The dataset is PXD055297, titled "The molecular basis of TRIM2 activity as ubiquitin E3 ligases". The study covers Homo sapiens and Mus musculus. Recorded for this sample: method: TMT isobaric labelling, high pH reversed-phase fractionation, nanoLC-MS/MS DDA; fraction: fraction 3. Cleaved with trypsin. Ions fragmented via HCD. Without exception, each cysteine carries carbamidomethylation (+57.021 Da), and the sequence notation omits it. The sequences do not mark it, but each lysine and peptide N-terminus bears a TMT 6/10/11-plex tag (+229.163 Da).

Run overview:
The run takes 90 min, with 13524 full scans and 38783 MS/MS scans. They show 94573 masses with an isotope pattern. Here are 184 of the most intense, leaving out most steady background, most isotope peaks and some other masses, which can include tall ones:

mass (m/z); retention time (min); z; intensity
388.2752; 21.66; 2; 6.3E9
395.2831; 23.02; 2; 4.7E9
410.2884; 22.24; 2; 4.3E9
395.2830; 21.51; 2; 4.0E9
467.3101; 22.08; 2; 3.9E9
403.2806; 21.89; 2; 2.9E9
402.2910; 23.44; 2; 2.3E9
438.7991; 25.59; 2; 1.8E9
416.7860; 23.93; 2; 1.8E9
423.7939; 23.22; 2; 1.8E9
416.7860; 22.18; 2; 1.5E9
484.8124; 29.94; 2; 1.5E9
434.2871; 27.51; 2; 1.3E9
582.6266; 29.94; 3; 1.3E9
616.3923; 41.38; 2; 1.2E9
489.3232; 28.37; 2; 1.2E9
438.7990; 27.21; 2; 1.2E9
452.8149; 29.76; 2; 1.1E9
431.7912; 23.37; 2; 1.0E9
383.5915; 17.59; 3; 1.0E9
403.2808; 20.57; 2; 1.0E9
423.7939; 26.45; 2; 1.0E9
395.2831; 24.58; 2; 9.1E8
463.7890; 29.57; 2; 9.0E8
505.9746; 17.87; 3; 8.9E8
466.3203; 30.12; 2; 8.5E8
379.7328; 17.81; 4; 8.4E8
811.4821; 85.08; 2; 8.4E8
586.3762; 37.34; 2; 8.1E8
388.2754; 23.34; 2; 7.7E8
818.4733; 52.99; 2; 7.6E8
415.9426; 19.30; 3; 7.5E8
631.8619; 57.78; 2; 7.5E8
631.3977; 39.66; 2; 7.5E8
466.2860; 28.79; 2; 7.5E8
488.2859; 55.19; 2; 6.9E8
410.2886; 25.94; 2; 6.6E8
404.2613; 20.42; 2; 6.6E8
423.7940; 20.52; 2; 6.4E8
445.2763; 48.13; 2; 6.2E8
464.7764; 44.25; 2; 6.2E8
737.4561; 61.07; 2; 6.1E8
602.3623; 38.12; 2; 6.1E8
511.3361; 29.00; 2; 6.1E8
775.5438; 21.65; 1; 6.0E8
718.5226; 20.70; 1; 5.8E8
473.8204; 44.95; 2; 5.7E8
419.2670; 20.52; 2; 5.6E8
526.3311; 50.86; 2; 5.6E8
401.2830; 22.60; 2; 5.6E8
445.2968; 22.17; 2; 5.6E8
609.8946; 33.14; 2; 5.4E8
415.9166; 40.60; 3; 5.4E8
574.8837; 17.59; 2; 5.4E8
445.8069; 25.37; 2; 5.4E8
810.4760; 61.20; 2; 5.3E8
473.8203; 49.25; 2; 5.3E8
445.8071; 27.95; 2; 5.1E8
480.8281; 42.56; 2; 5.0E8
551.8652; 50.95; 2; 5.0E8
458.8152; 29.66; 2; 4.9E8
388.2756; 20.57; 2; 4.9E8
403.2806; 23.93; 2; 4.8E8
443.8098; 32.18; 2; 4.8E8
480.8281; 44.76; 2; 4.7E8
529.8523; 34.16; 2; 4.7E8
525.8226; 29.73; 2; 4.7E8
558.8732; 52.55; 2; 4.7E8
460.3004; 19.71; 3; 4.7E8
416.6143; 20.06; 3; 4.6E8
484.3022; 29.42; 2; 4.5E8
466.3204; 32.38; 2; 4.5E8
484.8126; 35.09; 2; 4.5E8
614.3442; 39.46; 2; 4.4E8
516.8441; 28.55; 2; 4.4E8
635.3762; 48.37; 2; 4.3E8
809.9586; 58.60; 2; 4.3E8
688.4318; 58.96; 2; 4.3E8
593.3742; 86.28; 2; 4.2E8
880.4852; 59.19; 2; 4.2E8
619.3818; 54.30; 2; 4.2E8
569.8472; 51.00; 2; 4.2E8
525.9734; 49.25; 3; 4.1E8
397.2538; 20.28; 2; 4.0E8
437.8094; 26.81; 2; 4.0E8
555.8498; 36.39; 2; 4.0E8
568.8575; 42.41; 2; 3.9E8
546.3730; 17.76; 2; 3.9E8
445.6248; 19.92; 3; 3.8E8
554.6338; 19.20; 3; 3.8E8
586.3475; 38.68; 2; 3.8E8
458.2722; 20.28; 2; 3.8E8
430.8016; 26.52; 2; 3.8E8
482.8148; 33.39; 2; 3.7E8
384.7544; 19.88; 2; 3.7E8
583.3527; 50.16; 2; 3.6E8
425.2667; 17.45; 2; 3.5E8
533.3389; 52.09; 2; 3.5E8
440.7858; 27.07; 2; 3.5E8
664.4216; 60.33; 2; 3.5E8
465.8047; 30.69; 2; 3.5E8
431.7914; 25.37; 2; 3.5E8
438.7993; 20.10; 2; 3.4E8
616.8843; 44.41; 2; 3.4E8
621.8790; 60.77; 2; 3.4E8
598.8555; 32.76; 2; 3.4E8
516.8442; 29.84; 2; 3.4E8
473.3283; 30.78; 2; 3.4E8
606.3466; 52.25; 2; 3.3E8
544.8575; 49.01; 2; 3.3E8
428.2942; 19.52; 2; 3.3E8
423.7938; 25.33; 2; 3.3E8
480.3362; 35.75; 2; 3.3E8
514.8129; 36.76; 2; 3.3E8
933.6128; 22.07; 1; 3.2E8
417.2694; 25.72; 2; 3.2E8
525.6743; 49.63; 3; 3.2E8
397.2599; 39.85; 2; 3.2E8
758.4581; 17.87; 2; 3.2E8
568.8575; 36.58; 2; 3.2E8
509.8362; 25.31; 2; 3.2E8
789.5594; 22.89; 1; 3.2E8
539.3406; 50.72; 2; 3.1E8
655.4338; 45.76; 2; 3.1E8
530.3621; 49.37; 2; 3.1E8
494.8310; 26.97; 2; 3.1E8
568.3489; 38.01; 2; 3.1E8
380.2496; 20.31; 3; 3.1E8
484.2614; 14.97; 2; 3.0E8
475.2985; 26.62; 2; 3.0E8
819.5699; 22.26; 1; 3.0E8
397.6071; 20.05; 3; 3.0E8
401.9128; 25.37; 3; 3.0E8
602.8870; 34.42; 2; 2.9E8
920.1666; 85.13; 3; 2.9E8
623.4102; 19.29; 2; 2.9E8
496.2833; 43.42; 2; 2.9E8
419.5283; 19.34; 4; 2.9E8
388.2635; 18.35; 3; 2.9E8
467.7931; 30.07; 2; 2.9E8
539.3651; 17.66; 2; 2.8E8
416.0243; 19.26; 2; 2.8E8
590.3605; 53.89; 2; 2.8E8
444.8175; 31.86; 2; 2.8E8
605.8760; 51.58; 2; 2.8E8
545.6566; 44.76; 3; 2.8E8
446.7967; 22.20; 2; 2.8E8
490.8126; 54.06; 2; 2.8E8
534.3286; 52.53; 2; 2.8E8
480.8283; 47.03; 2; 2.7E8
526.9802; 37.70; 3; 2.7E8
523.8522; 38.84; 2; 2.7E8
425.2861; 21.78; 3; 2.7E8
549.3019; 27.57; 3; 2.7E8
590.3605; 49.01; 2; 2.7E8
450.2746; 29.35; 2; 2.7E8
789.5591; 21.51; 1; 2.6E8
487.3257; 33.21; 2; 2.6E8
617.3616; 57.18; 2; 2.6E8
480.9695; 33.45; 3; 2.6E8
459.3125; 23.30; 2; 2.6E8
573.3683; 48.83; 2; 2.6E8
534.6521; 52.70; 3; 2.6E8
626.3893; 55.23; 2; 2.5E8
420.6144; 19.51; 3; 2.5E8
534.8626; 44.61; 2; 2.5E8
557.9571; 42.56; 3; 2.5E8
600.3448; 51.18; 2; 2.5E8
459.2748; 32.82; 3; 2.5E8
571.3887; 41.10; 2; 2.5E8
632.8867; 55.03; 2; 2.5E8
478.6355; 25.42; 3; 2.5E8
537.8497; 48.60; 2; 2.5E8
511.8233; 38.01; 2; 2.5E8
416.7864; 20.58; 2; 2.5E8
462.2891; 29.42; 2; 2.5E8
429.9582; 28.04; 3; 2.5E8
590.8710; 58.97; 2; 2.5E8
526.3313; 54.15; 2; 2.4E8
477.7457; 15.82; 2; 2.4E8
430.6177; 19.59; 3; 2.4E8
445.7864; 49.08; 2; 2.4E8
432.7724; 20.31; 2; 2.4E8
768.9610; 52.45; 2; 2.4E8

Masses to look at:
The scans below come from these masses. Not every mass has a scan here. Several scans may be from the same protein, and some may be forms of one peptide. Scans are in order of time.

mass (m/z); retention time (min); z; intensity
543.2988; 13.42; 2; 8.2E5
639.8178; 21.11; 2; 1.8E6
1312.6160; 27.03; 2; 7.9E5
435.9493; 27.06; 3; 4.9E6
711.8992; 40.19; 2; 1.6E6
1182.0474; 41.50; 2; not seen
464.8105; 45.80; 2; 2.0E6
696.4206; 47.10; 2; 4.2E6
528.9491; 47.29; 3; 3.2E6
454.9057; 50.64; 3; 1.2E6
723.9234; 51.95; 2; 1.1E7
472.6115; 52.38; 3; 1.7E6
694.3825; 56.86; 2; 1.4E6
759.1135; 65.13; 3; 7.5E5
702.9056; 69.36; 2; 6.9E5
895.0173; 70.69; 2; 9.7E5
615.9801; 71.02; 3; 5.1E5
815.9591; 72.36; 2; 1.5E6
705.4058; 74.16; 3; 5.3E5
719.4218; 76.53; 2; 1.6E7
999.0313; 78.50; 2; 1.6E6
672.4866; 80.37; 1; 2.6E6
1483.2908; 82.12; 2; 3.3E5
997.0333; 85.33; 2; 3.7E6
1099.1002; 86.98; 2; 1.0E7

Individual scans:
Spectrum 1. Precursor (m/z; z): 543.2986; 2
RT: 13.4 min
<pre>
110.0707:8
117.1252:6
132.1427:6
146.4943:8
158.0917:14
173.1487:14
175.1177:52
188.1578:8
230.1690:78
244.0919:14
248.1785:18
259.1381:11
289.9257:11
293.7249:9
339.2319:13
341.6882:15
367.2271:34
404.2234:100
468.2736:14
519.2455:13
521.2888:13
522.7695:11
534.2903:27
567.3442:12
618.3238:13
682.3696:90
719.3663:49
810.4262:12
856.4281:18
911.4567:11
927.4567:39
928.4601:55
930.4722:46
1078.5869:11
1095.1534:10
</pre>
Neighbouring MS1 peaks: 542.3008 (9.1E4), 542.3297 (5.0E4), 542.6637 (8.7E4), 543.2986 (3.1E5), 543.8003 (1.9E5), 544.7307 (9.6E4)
Best candidate: HTVDQTR
Posterior probability: 0.99
Labelled peaks:
110.0707: imm. H
158.0917: y1-NH3
175.1177: y1
230.1690: tag ion
244.0919: internal DQ
259.1381: y2-NH3
339.2319: a1
341.6882: b4^2
367.2271: b1
404.2234: y3
468.2736: b2
519.2455: y4
534.2903: precursor-H2O^2
567.3442: b3
618.3238: y5
682.3696: b4
719.3663: y6
810.4262: b5

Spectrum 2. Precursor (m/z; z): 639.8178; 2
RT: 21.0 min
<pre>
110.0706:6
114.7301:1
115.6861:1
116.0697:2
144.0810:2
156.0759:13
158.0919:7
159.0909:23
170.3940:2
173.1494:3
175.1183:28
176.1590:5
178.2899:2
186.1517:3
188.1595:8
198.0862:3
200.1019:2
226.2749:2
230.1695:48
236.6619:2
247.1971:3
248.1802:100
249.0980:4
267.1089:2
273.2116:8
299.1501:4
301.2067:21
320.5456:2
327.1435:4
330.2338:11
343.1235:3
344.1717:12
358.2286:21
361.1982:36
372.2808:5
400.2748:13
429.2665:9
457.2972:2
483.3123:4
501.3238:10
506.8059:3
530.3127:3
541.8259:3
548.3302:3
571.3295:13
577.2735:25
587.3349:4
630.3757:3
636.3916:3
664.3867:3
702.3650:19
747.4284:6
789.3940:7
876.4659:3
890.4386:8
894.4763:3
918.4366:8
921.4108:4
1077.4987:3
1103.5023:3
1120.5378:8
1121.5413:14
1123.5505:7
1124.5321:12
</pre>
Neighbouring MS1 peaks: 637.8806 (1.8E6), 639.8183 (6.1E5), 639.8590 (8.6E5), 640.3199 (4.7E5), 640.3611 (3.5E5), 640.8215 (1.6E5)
Best candidate: QATGDSEWR
Posterior probability: 0.99
Labelled peaks:
158.0919: y1-NH3
159.0909: imm. W
175.1183: y1
230.1695: tag ion
330.2338: a1
344.1717: y2-NH3
358.2286: b1
361.1982: y2
429.2665: b2
530.3127: b3
577.2735: y4
587.3349: b4
702.3650: b5
789.3940: b6
890.4386: a7
918.4366: b7
921.4108: y8

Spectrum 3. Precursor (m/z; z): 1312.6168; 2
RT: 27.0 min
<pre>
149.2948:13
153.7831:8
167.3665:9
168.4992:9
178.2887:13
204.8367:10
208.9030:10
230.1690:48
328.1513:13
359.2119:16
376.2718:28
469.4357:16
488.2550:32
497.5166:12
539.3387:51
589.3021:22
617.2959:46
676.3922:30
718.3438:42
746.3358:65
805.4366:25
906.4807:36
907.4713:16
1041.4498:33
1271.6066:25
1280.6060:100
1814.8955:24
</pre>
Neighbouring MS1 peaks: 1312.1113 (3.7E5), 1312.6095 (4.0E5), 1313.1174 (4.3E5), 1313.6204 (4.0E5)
Best candidate: EEEEPM[Oxidation]DTSSVTHTEHYK as its M+1 isotope
Posterior probability: 0.95
Labelled peaks:
230.1690: tag ion
359.2119: b1
376.2718: y1
488.2550: b2
539.3387: y2
589.3021: a3
617.2959: b3
676.3922: y3
718.3438: a4
746.3358: b4
805.4366: y4
906.4807: y5
1041.4498: b7-CH4SO

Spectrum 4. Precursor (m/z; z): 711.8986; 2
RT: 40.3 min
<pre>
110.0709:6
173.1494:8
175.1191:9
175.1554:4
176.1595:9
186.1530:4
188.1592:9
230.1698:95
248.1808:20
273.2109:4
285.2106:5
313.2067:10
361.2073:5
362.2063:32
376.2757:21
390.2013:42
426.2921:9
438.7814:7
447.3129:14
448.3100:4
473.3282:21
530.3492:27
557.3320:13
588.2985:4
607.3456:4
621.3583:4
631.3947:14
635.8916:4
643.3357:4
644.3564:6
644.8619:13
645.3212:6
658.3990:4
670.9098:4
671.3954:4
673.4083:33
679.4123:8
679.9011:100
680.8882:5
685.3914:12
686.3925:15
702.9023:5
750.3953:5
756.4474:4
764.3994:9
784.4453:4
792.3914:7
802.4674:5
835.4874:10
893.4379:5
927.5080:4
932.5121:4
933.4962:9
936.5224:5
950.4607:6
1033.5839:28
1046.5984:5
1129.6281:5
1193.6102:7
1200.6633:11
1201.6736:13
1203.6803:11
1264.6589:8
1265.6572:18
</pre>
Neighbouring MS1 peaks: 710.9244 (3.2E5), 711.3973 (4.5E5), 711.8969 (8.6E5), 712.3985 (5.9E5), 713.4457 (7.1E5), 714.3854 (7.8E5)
Best candidate: CPTGFTGPK
Posterior probability: 0.90
Labelled peaks:
230.1698: tag ion
362.2063: a1
376.2757: y1
390.2013: b1
473.3282: y2
530.3492: y3
588.2985: b3
631.3947: y4
645.3212: b4
764.3994: a5
792.3914: b5
835.4874: y6
893.4379: b6
950.4607: b7
1033.5839: y8

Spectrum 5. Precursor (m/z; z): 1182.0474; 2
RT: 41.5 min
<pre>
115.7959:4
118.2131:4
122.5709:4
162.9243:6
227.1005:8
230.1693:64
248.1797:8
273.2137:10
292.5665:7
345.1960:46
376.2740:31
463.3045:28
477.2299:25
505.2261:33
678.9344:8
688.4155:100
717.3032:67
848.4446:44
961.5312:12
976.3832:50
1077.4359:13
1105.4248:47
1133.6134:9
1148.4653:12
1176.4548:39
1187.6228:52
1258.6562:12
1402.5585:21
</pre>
Best candidate: DCPDGSDEAPEICPQSK
Posterior probability: 0.99
Labelled peaks:
227.1005: internal PE
230.1693: tag ion
345.1960: b1
376.2740: y1
463.3045: y2
477.2299: a2
505.2261: b2
688.4155: y4
717.3032: b4
848.4446: y5
961.5312: y6
976.3832: b7
1077.4359: a8
1105.4248: b8
1148.4653: a9
1176.4548: b9
1187.6228: y8
1258.6562: y9
1402.5585: b11

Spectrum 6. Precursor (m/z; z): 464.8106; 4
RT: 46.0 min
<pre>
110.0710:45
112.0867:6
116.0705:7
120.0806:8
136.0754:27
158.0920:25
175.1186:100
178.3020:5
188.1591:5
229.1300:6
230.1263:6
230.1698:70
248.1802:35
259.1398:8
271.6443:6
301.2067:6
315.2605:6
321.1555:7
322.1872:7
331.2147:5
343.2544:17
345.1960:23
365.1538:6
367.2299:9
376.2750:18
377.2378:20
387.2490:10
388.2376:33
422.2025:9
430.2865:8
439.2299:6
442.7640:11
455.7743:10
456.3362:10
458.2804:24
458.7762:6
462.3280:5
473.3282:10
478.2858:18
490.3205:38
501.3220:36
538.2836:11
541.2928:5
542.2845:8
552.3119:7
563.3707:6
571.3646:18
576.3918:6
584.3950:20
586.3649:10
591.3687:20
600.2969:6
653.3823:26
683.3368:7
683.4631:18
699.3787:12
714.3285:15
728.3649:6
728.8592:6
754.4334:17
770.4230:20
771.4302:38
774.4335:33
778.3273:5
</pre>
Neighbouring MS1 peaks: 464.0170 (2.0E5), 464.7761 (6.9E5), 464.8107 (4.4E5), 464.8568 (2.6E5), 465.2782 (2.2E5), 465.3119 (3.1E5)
Best candidate: not identified

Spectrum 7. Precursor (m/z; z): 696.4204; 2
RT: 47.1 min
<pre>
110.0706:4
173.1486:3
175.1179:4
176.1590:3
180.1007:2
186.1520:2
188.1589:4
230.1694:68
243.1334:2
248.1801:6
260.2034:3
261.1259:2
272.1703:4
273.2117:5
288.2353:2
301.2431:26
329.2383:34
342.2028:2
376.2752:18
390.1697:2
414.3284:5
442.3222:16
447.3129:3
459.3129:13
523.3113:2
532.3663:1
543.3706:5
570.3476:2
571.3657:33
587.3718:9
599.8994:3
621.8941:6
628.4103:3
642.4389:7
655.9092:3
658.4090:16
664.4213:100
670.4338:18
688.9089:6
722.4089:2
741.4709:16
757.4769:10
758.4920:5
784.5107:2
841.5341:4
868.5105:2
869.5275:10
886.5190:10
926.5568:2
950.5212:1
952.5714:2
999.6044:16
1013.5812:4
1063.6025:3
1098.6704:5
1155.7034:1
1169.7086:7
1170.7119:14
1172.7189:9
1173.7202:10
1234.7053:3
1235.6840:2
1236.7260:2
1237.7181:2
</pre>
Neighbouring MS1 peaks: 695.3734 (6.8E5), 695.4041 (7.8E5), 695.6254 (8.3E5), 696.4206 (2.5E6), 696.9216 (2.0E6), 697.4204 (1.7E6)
Best candidate: VIEVAQM[Oxidation]K
Posterior probability: 0.99
Labelled peaks:
230.1694: tag ion
301.2431: a1
329.2383: b1
342.2028: internal IEV
376.2752: y1
414.3284: a2
442.3222: b2
459.3129: y2-CH4SO
523.3113: y2
543.3706: a3
571.3657: b3
587.3718: y3-CH4SO
642.4389: a4
658.4090: y4-CH4SO
664.4213: precursor-CH4SO^2
670.4338: b4
722.4089: y4
741.4709: b5
757.4769: y5-CH4SO
841.5341: a6
869.5275: b6
886.5190: y6-CH4SO
950.5212: y6
952.5714: b7-CH4SO
999.6044: y7-CH4SO
1063.6025: y7

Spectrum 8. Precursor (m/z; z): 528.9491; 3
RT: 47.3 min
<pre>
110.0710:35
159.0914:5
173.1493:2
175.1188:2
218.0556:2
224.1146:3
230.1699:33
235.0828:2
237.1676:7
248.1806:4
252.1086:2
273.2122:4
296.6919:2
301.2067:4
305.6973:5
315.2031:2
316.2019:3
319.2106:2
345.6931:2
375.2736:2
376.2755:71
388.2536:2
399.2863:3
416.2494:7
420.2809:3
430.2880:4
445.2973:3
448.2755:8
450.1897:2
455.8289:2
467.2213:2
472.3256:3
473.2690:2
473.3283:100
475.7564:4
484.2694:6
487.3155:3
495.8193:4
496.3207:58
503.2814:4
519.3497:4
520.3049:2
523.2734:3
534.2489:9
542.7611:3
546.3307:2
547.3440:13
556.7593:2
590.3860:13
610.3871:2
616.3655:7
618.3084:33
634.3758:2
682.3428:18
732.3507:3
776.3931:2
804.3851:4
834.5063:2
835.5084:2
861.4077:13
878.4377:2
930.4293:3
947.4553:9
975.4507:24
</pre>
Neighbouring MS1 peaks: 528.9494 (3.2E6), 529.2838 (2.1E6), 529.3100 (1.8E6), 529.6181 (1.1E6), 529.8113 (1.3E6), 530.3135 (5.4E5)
Best candidate: WSDWGNHPK
Posterior probability: 0.99
Labelled peaks:
110.0710: imm. H
159.0914: imm. W
224.1146: internal NH-CO
230.1699: tag ion
237.1676: y2^2
252.1086: internal NH
305.6973: y3^2
376.2755: y1
388.2536: a1
416.2494: b1
473.3283: y2
475.7564: y6-NH3^2
484.2694: y6^2
503.2814: b2
523.2734: precursor-NH3^3
556.7593: b7^2
610.3871: y3
618.3084: b3
776.3931: a4
804.3851: b4
861.4077: b5
947.4553: a6
975.4507: b6

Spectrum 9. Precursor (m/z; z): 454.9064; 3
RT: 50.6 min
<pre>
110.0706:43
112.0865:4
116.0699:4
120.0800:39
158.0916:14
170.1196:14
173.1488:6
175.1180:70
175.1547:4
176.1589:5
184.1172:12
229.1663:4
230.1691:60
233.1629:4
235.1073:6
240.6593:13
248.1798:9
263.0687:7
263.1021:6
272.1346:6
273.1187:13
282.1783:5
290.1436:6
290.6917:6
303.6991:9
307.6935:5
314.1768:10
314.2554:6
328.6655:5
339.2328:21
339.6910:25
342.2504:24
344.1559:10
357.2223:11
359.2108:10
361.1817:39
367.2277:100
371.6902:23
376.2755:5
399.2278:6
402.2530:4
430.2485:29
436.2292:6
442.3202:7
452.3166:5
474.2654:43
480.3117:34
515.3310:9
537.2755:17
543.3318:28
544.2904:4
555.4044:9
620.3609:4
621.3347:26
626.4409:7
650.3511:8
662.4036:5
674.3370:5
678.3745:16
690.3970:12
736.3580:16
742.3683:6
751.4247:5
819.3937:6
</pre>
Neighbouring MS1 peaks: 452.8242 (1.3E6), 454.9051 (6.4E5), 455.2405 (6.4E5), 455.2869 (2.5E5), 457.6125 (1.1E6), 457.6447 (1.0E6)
Best candidate: HLM[Oxidation]DFLADR
Posterior probability: 0.99
Labelled peaks:
110.0706: imm. H
112.0865: imm. R-NH3
120.0800: imm. F
158.0916: y1-NH3
175.1180: y1
184.1172: b1^2
230.1691: tag ion
235.1073: internal DF-CO
240.6593: b2^2
263.0687: internal M[Oxidation]D
263.1021: internal DF
272.1346: y2-H2O
273.1187: y2-NH3
290.1436: y2
314.1768: b3^2
339.2328: a1
344.1559: y3-NH3
361.1817: y3
367.2277: b1
371.6902: b4^2
452.3166: a2
474.2654: y4
480.3117: b2
621.3347: y5
678.3745: b4-CH4SO
736.3580: y6
742.3683: b4
819.3937: y7-CH4SO

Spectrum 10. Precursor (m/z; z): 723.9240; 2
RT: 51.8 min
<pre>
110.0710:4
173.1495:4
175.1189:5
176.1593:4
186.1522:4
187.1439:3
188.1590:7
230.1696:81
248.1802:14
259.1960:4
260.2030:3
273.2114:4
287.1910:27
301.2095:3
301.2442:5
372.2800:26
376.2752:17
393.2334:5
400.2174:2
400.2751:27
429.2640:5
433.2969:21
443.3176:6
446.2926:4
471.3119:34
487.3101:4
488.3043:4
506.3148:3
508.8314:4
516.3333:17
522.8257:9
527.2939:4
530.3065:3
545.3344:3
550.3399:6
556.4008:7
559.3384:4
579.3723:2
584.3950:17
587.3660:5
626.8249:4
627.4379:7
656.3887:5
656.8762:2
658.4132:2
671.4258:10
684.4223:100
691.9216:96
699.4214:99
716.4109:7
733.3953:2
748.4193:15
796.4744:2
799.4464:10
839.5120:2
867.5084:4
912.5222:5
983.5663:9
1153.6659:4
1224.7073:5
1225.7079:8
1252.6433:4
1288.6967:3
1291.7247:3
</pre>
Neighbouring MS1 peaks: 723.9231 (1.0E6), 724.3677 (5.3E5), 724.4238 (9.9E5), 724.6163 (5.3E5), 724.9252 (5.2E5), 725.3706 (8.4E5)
Best candidate: GIALDPAM[Oxidation]GK
Posterior probability: 0.99
Labelled peaks:
230.1696: tag ion
259.1960: a1
287.1910: b1
372.2800: a2
376.2752: y1
400.2751: b2
433.2969: y2
443.3176: a3
471.3119: b3
516.3333: y3-CH4SO
556.4008: a4
584.3950: b4
587.3660: y4-CH4SO
671.4258: a5
684.4223: y5-CH4SO
691.9216: precursor-CH4SO^2
699.4214: b5
748.4193: y5
796.4744: b6
799.4464: y6-CH4SO
839.5120: a7
867.5084: b7
983.5663: y8-CH4SO

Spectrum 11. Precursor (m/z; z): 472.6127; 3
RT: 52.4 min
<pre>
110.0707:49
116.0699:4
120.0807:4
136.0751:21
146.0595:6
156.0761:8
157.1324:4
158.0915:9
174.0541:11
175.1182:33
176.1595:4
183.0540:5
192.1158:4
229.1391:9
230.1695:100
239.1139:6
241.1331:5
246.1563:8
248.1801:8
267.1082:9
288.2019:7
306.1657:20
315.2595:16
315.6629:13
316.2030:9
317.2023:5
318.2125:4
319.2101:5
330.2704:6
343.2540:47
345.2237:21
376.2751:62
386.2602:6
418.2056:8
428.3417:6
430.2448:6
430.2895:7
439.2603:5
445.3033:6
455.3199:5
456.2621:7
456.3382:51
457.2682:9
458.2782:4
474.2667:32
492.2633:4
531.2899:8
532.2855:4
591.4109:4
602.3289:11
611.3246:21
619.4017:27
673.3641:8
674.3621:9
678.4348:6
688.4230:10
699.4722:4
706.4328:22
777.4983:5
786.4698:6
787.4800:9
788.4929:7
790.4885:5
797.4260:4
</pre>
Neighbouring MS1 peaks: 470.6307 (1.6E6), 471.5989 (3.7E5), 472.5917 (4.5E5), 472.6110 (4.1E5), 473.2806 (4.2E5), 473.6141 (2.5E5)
Best candidate: LLYSVHEGIR
Posterior probability: 0.99
Labelled peaks:
110.0707: imm. H
136.0751: imm. Y
158.0915: y1-NH3
175.1182: y1
230.1695: tag ion
239.1139: internal HE-CO
267.1082: internal HE
288.2019: y2
306.1657: y5^2
315.2595: a1
343.2540: b1
345.2237: y3
428.3417: a2
456.3382: b2
474.2667: y4
591.4109: a3
611.3246: y5
619.4017: b3
678.4348: a4
688.4230: b4-H2O
706.4328: b4
797.4260: y7

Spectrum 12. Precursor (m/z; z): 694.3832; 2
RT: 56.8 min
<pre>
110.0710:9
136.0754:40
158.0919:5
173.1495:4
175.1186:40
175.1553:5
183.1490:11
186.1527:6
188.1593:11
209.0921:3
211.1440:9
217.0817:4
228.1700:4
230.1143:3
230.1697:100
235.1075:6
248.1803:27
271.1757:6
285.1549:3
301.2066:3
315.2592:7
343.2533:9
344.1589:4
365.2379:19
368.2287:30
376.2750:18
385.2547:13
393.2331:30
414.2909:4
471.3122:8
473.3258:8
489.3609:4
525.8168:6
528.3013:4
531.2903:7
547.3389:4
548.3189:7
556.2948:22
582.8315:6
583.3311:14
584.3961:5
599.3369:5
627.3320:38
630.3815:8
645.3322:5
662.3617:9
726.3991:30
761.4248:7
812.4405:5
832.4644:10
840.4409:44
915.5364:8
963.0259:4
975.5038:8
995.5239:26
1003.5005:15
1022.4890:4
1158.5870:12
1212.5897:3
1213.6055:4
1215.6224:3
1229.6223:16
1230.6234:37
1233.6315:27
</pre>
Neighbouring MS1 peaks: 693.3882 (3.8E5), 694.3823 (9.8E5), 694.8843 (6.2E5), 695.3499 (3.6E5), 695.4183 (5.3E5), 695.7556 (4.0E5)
Best candidate: YYAVNYPLR
Posterior probability: 0.99
Labelled peaks:
136.0754: imm. Y
158.0919: y1-NH3
175.1186: y1
183.1490: internal PL-CO
211.1440: internal PL
230.1697: tag ion
235.1075: internal YA
271.1757: y2-NH3
285.1549: internal AVN
365.2379: a1
368.2287: y3-NH3
385.2547: y3
393.2331: b1
528.3013: a2
531.2903: y4-NH3
548.3189: y4
556.2948: b2
599.3369: a3
627.3320: b3
645.3322: y5-NH3
662.3617: y5
726.3991: b4
761.4248: y6
832.4644: y7
840.4409: b5
975.5038: a6
995.5239: y8
1003.5005: b6

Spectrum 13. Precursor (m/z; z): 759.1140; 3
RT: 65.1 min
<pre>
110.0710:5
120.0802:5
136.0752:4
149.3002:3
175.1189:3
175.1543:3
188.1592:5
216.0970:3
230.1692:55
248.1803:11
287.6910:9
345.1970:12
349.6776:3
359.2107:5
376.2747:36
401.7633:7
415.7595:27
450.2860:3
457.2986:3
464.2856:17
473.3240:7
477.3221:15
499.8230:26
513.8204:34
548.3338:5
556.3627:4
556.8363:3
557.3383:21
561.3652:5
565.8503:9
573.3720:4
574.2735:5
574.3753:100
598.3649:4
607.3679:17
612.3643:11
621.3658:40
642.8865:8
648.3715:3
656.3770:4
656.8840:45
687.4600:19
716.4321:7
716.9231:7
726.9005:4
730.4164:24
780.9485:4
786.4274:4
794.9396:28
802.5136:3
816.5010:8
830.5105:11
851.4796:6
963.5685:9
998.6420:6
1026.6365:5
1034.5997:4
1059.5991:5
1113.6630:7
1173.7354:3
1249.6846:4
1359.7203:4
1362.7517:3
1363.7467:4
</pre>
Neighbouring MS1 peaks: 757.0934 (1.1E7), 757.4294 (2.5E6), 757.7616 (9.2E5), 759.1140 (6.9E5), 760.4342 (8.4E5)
Best candidate: EKNPVSQAFELPTK
Posterior probability: 0.99
Labelled peaks:
120.0802: imm. F
216.0970: internal SQ
230.1692: tag ion
287.6910: y3^2
359.2107: b1
376.2747: y1
415.7595: b3^2
464.2856: b4^2
477.3221: y2
513.8204: b5^2
548.3338: b6-H2O^2
556.3627: y3-H2O
557.3383: b6^2
574.3753: y3
612.3643: b7-H2O^2
621.3658: b7^2
648.3715: b8-NH3^2
656.8840: b8^2
687.4600: y4
730.4164: b9^2
786.4274: b10-NH3^2
794.9396: b10^2
802.5136: a3
816.5010: y5
830.5105: b3
851.4796: b11^2
963.5685: y6
998.6420: a5
1026.6365: b5
1034.5997: y7
1113.6630: b6
1249.6846: y9

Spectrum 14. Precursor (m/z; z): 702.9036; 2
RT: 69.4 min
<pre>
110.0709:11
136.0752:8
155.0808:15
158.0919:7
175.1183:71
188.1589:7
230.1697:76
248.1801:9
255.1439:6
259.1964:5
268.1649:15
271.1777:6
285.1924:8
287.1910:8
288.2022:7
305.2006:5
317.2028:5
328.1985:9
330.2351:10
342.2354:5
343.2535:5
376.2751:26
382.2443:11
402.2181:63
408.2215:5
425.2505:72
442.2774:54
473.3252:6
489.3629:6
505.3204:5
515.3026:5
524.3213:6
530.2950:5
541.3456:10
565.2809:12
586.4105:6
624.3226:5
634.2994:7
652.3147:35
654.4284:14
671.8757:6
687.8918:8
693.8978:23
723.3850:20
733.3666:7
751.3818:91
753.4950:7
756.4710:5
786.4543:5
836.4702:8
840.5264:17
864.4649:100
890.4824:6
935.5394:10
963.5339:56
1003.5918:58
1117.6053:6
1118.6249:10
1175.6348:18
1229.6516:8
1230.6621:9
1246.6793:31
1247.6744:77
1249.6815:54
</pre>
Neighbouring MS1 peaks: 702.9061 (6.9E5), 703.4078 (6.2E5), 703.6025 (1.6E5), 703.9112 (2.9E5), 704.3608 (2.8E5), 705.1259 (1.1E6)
Best candidate: GDYSVLVPGLR
Posterior probability: 0.99
Labelled peaks:
136.0752: imm. Y
155.0808: internal PG
158.0919: y1-NH3
175.1183: y1
230.1697: tag ion
259.1964: a1
268.1649: internal PGL
271.1777: y5^2
287.1910: b1
288.2022: y2
328.1985: y3-NH3
402.2181: b2
425.2505: y4-NH3
442.2774: y4
524.3213: y5-NH3
541.3456: y5
565.2809: b3
624.3226: a4
634.2994: b4-H2O
652.3147: b4
654.4284: y6
693.8978: precursor-H2O^2
723.3850: a5
733.3666: b5-H2O
751.3818: b5
753.4950: y7
836.4702: a6
840.5264: y8
864.4649: b6
935.5394: a7
963.5339: b7
1003.5918: y9
1117.6053: b9
1118.6249: y10

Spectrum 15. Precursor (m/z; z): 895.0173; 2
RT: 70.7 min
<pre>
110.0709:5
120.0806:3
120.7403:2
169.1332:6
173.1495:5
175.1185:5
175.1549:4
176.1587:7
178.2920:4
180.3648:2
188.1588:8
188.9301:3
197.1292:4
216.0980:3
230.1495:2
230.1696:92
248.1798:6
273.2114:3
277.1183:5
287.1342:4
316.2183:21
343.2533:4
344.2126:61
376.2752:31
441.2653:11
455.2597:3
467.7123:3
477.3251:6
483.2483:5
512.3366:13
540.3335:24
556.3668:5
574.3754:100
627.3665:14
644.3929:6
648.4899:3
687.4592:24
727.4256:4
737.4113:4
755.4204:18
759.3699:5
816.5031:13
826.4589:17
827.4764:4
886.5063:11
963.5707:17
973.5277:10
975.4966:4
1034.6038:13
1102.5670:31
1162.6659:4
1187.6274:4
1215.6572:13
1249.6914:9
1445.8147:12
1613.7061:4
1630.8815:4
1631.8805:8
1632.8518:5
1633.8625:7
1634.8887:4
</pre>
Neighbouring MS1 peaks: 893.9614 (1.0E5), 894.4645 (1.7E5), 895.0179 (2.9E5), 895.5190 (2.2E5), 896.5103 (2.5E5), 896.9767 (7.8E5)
Compared with scan 13, this peptide measures about 486.30 Da lighter. The peaks in common include that scan's y1, y2, y3, y4, y5, y6, y7 and y9. Shifted by that mass: that scan's b3 to 344.2126 (b1 here), b5 to 540.3335 (b3 here), b6 to 627.3665 (b4 here).
Best candidate: NPVSQAFELPTK
Posterior probability: 0.99
Labelled peaks:
120.0806: imm. F
169.1332: internal PV-CO
197.1292: internal PV
216.0980: internal SQ
230.1696: tag ion
277.1183: internal FE
287.1342: internal SQA
316.2183: a1
344.2126: b1
376.2752: y1
441.2653: b2
477.3251: y2
512.3366: a3
540.3335: b3
556.3668: y3-H2O
574.3754: y3
627.3665: b4
687.4592: y4
727.4256: a5
737.4113: b5-H2O
755.4204: b5
816.5031: y5
826.4589: b6
886.5063: precursor-NH3^2
963.5707: y6
973.5277: b7
1034.6038: y7
1102.5670: b8
1162.6659: y8
1215.6572: b9
1249.6914: y9
1445.8147: y11

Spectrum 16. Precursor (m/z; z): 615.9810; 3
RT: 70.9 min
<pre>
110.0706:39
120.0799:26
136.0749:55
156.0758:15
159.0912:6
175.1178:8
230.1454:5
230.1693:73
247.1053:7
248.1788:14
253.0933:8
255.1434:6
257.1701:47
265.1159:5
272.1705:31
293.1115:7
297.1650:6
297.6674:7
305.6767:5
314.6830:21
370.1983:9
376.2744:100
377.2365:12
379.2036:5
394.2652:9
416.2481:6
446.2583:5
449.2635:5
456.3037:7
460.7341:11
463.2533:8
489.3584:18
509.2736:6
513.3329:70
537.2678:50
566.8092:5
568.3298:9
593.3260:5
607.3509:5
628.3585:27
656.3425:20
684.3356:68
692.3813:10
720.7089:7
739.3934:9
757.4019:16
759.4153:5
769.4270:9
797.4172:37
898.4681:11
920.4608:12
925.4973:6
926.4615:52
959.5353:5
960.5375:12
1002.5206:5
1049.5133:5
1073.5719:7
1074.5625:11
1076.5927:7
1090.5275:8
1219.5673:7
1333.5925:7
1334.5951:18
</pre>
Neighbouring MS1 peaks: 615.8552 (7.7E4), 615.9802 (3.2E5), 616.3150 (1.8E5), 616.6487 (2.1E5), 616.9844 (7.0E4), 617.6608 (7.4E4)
Best candidate: FCFLEYEDHK
Posterior probability: 0.99
Labelled peaks:
110.0706: imm. H
120.0799: imm. F
136.0749: imm. Y
230.1693: tag ion
253.0933: internal DH
257.1701: y2^2
265.1159: internal EY-CO
293.1115: internal EY
305.6767: y3-H2O^2
314.6830: y3^2
370.1983: y4-H2O^2
376.2744: y1
377.2365: b1
379.2036: y4^2
460.7341: y5^2
509.2736: a2
513.3329: y2
537.2678: b2
628.3585: y3
656.3425: a3
684.3356: b3
739.3934: y4-H2O
757.4019: y4
769.4270: a4
797.4172: b4
898.4681: a5
920.4608: y5
926.4615: b5
1049.5133: y6
1333.5925: b8

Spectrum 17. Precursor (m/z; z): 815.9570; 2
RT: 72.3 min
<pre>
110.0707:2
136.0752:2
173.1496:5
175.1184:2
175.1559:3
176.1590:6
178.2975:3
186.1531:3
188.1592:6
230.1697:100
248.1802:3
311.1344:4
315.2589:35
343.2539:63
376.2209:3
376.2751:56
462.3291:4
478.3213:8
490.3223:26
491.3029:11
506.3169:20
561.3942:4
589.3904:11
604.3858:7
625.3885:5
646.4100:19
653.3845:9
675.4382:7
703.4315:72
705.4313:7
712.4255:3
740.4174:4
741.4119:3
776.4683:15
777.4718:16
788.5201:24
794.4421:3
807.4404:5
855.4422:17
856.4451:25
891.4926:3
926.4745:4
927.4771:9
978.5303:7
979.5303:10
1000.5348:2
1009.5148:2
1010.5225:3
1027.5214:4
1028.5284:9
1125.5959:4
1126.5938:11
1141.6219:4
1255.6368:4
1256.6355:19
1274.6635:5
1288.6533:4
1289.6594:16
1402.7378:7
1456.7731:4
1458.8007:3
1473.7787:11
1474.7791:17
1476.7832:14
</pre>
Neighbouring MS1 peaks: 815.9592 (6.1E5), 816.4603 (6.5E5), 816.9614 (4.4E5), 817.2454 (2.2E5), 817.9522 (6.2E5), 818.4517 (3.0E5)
Best candidate: LYFSDATLDK
Posterior probability: 0.99
Labelled peaks:
136.0752: imm. Y
230.1697: tag ion
315.2589: a1
343.2539: b1
376.2751: y1
478.3213: a2
491.3029: y2
506.3169: b2
604.3858: y3
625.3885: a3
653.3845: b3
705.4313: y4
712.4255: a4
740.4174: b4
776.4683: y5
807.4404: precursor-NH3^2
855.4422: b5
891.4926: y6
926.4745: b6
978.5303: y7
1009.5148: b7-H2O
1010.5225: b7-H2O M+1
1027.5214: b7
1125.5959: y8
1255.6368: b9
1288.6533: y9

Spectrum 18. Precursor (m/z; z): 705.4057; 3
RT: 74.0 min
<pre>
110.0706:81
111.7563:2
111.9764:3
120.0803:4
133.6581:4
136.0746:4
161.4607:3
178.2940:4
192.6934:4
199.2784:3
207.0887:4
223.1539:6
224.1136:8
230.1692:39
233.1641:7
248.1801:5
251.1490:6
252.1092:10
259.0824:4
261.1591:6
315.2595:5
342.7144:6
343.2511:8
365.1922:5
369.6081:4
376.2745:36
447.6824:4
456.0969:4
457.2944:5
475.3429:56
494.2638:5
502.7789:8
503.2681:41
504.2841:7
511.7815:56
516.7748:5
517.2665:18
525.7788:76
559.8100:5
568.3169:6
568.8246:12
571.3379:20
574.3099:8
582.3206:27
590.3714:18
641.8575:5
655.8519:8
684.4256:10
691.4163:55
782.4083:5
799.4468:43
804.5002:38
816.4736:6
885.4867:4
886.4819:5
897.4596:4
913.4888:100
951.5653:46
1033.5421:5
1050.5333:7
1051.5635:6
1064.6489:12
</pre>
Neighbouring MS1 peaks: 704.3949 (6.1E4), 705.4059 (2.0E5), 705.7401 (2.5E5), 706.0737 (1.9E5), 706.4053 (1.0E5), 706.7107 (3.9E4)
Best candidate: LNNIDNHLFITDVK
Posterior probability: 0.99
Labelled peaks:
110.0706: imm. H
120.0803: imm. F
223.1539: internal HL-CO
224.1136: internal NH-CO
230.1692: tag ion
233.1641: internal LF-CO
251.1490: internal HL
252.1092: internal NH
261.1591: internal LF
315.2595: a1
343.2511: b1
365.1922: internal NHL
376.2745: y1
457.2944: b2
475.3429: y2
516.7748: b7-H2O^2
517.2665: b7-NH3^2
525.7788: b7^2
571.3379: b3
582.3206: b8^2
590.3714: y3
655.8519: b9^2
684.4256: b4
691.4163: y4
799.4468: b5
804.5002: y5
886.4819: y13^2
913.4888: b6
951.5653: y6
1064.6489: y7

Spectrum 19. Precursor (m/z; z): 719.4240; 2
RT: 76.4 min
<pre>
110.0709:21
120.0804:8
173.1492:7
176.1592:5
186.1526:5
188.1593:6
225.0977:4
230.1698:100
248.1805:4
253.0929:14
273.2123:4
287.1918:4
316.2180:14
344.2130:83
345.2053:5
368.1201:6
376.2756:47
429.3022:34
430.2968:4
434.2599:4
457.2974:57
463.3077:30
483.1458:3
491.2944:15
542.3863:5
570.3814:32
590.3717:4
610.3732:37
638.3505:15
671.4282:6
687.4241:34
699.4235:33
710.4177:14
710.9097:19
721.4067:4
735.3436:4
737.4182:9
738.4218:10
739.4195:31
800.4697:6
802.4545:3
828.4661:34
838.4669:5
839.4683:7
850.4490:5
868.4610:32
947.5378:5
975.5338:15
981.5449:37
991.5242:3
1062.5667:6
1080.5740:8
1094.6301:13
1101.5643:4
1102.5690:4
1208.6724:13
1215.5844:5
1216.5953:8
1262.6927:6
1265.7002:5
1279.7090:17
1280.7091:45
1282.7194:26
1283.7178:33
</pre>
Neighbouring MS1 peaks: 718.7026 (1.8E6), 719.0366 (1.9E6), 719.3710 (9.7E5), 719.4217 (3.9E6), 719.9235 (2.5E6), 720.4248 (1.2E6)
Best candidate: NILEEFSK
Posterior probability: 0.99
Labelled peaks:
120.0804: imm. F
230.1698: tag ion
316.2180: a1
344.2130: b1
376.2756: y1
429.3022: a2
457.2974: b2
463.3077: y2
542.3863: a3
570.3814: b3
610.3732: y3
671.4282: a4
699.4235: b4
710.4177: precursor-H2O^2
710.9097: precursor-NH3^2
721.4067: y4-H2O
739.4195: y4
800.4697: a5
828.4661: b5
850.4490: y5-H2O
868.4610: y5
947.5378: a6
975.5338: b6
981.5449: y6
1062.5667: b7
1094.6301: y7

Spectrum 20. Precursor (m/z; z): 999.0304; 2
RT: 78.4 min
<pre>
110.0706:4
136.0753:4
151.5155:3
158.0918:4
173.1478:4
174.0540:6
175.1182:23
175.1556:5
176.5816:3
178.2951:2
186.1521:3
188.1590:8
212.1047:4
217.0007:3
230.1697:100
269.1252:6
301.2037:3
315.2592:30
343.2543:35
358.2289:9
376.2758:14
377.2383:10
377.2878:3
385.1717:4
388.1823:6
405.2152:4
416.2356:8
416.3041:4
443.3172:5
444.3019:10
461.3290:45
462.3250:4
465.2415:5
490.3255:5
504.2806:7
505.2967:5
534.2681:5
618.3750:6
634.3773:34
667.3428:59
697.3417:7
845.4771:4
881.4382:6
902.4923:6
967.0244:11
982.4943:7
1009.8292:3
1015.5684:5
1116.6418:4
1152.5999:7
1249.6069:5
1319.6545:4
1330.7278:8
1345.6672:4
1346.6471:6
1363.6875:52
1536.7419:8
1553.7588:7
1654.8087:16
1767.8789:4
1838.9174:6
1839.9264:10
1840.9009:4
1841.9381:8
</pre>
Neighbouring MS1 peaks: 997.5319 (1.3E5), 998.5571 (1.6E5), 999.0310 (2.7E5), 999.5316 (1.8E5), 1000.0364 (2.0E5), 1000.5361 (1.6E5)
Best candidate: ITW[Trp->Kynurenin]PNGLTVDYVTER
Posterior probability: 0.90
Labelled peaks:
136.0753: imm. Y
158.0918: y1-NH3
175.1182: y1
212.1047: internal PN
230.1697: tag ion
269.1252: internal PNG
315.2592: a1
343.2543: b1
388.1823: y3-NH3
405.2152: y3
416.3041: a2
444.3019: b2
504.2806: y4
634.3773: b3
667.3428: y5
845.4771: b5
881.4382: y7
902.4923: b6
982.4943: y8
1015.5684: b7
1116.6418: b8
1152.5999: y10
1249.6069: y11-NH3
1330.7278: b10
1345.6672: y12-H2O
1346.6471: y12-NH3
1363.6875: y12
1536.7419: y13-NH3
1553.7588: y13
1654.8087: y14

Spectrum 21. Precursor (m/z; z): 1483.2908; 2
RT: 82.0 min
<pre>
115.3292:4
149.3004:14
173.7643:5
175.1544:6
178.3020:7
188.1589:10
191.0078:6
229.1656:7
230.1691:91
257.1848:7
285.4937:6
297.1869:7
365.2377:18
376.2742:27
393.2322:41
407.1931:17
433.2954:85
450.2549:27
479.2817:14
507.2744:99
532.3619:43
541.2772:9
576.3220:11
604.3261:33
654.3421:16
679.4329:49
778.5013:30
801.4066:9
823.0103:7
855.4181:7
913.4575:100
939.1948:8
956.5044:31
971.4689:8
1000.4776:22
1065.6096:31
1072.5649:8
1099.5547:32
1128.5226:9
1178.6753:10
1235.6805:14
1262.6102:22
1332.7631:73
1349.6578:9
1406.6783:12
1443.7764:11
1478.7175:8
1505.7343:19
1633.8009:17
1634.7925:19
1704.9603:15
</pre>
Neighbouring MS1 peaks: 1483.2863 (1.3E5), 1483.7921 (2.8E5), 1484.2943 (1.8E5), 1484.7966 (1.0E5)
Best candidate: YGGPPPDSVYSGVQPGIGTEVFVGK
Posterior probability: 0.99
Labelled peaks:
230.1691: tag ion
365.2377: a1
376.2742: y1
393.2322: b1
407.1931: internal PPPD
433.2954: y2
450.2549: b2
479.2817: a3
507.2744: b3
532.3619: y3
604.3261: b4
679.4329: y4
778.5013: y5
913.4575: b7
1000.4776: b8
1065.6096: y8
1099.5547: b9
1178.6753: y9
1262.6102: b10
1332.7631: y11
1349.6578: b11
1406.6783: b12
1443.7764: y12-NH3
1505.7343: b13
1633.8009: b14
1634.7925: b14 M+1

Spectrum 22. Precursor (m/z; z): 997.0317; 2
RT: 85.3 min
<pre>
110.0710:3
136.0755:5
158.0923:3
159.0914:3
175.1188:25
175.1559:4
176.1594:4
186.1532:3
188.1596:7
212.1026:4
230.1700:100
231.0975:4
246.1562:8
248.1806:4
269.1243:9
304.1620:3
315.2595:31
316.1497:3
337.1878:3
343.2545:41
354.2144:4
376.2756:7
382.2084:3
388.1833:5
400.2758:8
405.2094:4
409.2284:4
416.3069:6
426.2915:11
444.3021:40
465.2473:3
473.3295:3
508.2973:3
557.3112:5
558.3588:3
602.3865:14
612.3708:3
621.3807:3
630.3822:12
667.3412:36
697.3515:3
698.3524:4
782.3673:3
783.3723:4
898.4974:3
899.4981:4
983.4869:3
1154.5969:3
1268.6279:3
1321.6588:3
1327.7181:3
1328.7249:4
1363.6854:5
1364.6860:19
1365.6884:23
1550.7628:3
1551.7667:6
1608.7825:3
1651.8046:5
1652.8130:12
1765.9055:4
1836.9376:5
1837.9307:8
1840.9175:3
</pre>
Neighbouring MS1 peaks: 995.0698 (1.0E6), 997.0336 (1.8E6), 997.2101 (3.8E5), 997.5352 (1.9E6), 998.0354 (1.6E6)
Against scan 20, this peptide measures about 4.00 Da lighter. Recurring here: scan 20's b1, b2, y1, y3, y5 and y12. Moved by the same mass: scan 20's b3 to 630.3822, b6 to 898.4974.
Best candidate: ITWPNGLTVDYVTER
Posterior probability: 0.99
Labelled peaks:
136.0755: imm. Y
158.0923: y1-NH3
159.0914: imm. W
175.1188: y1
212.1026: internal PN
230.1700: tag ion
231.0975: internal TE
269.1243: internal PNG
304.1620: y2
315.2595: a1
316.1497: internal TVD
343.2545: b1
382.2084: internal PNGL
388.1833: y3-NH3
405.2094: y3
416.3069: a2
426.2915: b2-H2O
444.3021: b2
602.3865: a3
612.3708: b3-H2O
630.3822: b3
667.3412: y5
782.3673: y6
898.4974: b6
1363.6854: y12

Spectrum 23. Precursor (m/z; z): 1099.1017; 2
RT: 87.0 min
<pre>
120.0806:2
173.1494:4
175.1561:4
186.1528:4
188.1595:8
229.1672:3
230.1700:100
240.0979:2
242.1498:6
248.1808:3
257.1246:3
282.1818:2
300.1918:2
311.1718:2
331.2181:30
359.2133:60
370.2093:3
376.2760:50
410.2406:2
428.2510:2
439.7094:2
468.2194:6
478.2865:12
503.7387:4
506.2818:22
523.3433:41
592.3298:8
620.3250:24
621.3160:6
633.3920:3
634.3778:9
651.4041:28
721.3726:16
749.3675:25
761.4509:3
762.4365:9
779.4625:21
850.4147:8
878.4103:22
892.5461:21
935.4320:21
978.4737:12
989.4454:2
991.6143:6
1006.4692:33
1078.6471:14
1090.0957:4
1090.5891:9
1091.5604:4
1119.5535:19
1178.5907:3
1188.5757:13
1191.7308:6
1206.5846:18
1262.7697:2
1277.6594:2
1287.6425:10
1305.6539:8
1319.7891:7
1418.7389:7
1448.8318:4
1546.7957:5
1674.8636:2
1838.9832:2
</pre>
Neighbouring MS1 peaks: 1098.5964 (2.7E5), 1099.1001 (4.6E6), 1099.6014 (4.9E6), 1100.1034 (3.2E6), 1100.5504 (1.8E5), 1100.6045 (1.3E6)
Best candidate: EFNEEGALSVLQQFK
Posterior probability: 0.99
Labelled peaks:
120.0806: imm. F
230.1700: tag ion
242.1498: internal LQ
257.1246: internal QQ
282.1818: internal LSV-H2O
300.1918: internal LSV
331.2181: a1
359.2133: b1
370.2093: internal LQQ
376.2760: y1
428.2510: internal SVLQ
478.2865: a2
506.2818: b2
523.3433: y2
592.3298: a3
620.3250: b3
633.3920: y3-H2O
634.3778: y3-NH3
651.4041: y3
721.3726: a4
749.3675: b4
761.4509: y4-H2O
762.4365: y4-NH3
779.4625: y4
850.4147: a5
878.4103: b5
892.5461: y5
935.4320: b6
978.4737: a7
989.4454: b7-NH3
991.6143: y6
1006.4692: b7
1078.6471: y7
1090.0957: precursor-H2O^2
1090.5891: precursor-NH3^2
1091.5604: a8
1119.5535: b8
1178.5907: a9
1188.5757: b9-H2O
1191.7308: y8
1206.5846: b9
1262.7697: y9
1277.6594: a10
1287.6425: b10-H2O
1305.6539: b10
1319.7891: y10
1418.7389: b11
1448.8318: y11
1546.7957: b12
1674.8636: b13
1838.9832: y14

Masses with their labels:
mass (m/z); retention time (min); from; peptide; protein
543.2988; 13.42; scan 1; HTVDQTR; Lrp1 (or a close relative)
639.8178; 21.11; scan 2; QATGDSEWR; C1qbp
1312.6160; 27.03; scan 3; EEEEPM[Oxidation]DTSSVTHTEHYK as its M+1 isotope; HNRNPR
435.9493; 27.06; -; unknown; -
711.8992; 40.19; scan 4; CPTGFTGPK; Lrp1
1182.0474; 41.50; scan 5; DCPDGSDEAPEICPQSK; Lrp1
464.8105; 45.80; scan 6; unknown; -
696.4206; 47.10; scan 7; VIEVAQM[Oxidation]K; Lrp1
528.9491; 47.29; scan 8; WSDWGNHPK; Lrp1
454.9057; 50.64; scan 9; HLM[Oxidation]DFLADR; C1qbp
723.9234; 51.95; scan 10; GIALDPAM[Oxidation]GK; Lrp1
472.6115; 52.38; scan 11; LLYSVHEGIR; Lrp1
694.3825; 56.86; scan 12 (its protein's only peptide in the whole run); YYAVNYPLR; Hdac1 (rests on one peptide)
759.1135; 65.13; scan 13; EKNPVSQAFELPTK; Zfp292
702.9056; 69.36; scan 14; GDYSVLVPGLR; Lrp1
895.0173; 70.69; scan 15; NPVSQAFELPTK; Zfp292
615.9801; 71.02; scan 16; FCFLEYEDHK; HNRNPR (or a close relative)
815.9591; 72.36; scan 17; LYFSDATLDK; Lrp1
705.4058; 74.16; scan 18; LNNIDNHLFITDVK; Zfp292
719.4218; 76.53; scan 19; NILEEFSK; HNRNPR
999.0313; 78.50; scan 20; ITW[Trp->Kynurenin]PNGLTVDYVTER; Lrp1
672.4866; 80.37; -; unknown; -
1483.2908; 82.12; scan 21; YGGPPPDSVYSGVQPGIGTEVFVGK; HNRNPR
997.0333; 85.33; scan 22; ITWPNGLTVDYVTER; Lrp1
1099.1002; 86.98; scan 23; EFNEEGALSVLQQFK; HNRNPR

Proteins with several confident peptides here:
- Scans 1, 4, 5, 7, 8, 10, 11, 14, 17, 20 and 22: 10 peptides of Prolow-density lipoprotein receptor-related protein 1 (Lrp1, Q91ZX7). These scans cover residues 53-69, 328-337, 1288-1298, 1894-1903, 2311-2317, 2392-2401, 3189-3203, 3982-3989, 4018-4026 and 4259-4267 of its 4545 residues. 1 of the peptides could also come from a close relative.
- Scans 2 and 9: 2 peptides of Complement component 1 Q subcomponent-binding protein, mitochondrial (C1qbp, O35658). These scans cover residues 208-216 and 234-242 of its 278 residues.
- Scans 3, 16, 19, 21 and 23: 5 peptides of Heterogeneous nuclear ribonucleoprotein R (HNRNPR, O43390, Homo sapiens). These scans cover residues 14-31, 70-84, 147-171, 261-268 and 291-300 of its 633 residues. 1 of the peptides could also come from a close relative.
- Scans 13, 15 and 18: 3 peptides of Zinc finger protein 292 (Zfp292, Q9Z2U2). These scans cover residues 1674-1687 and 2071-2084 of its 2698 residues.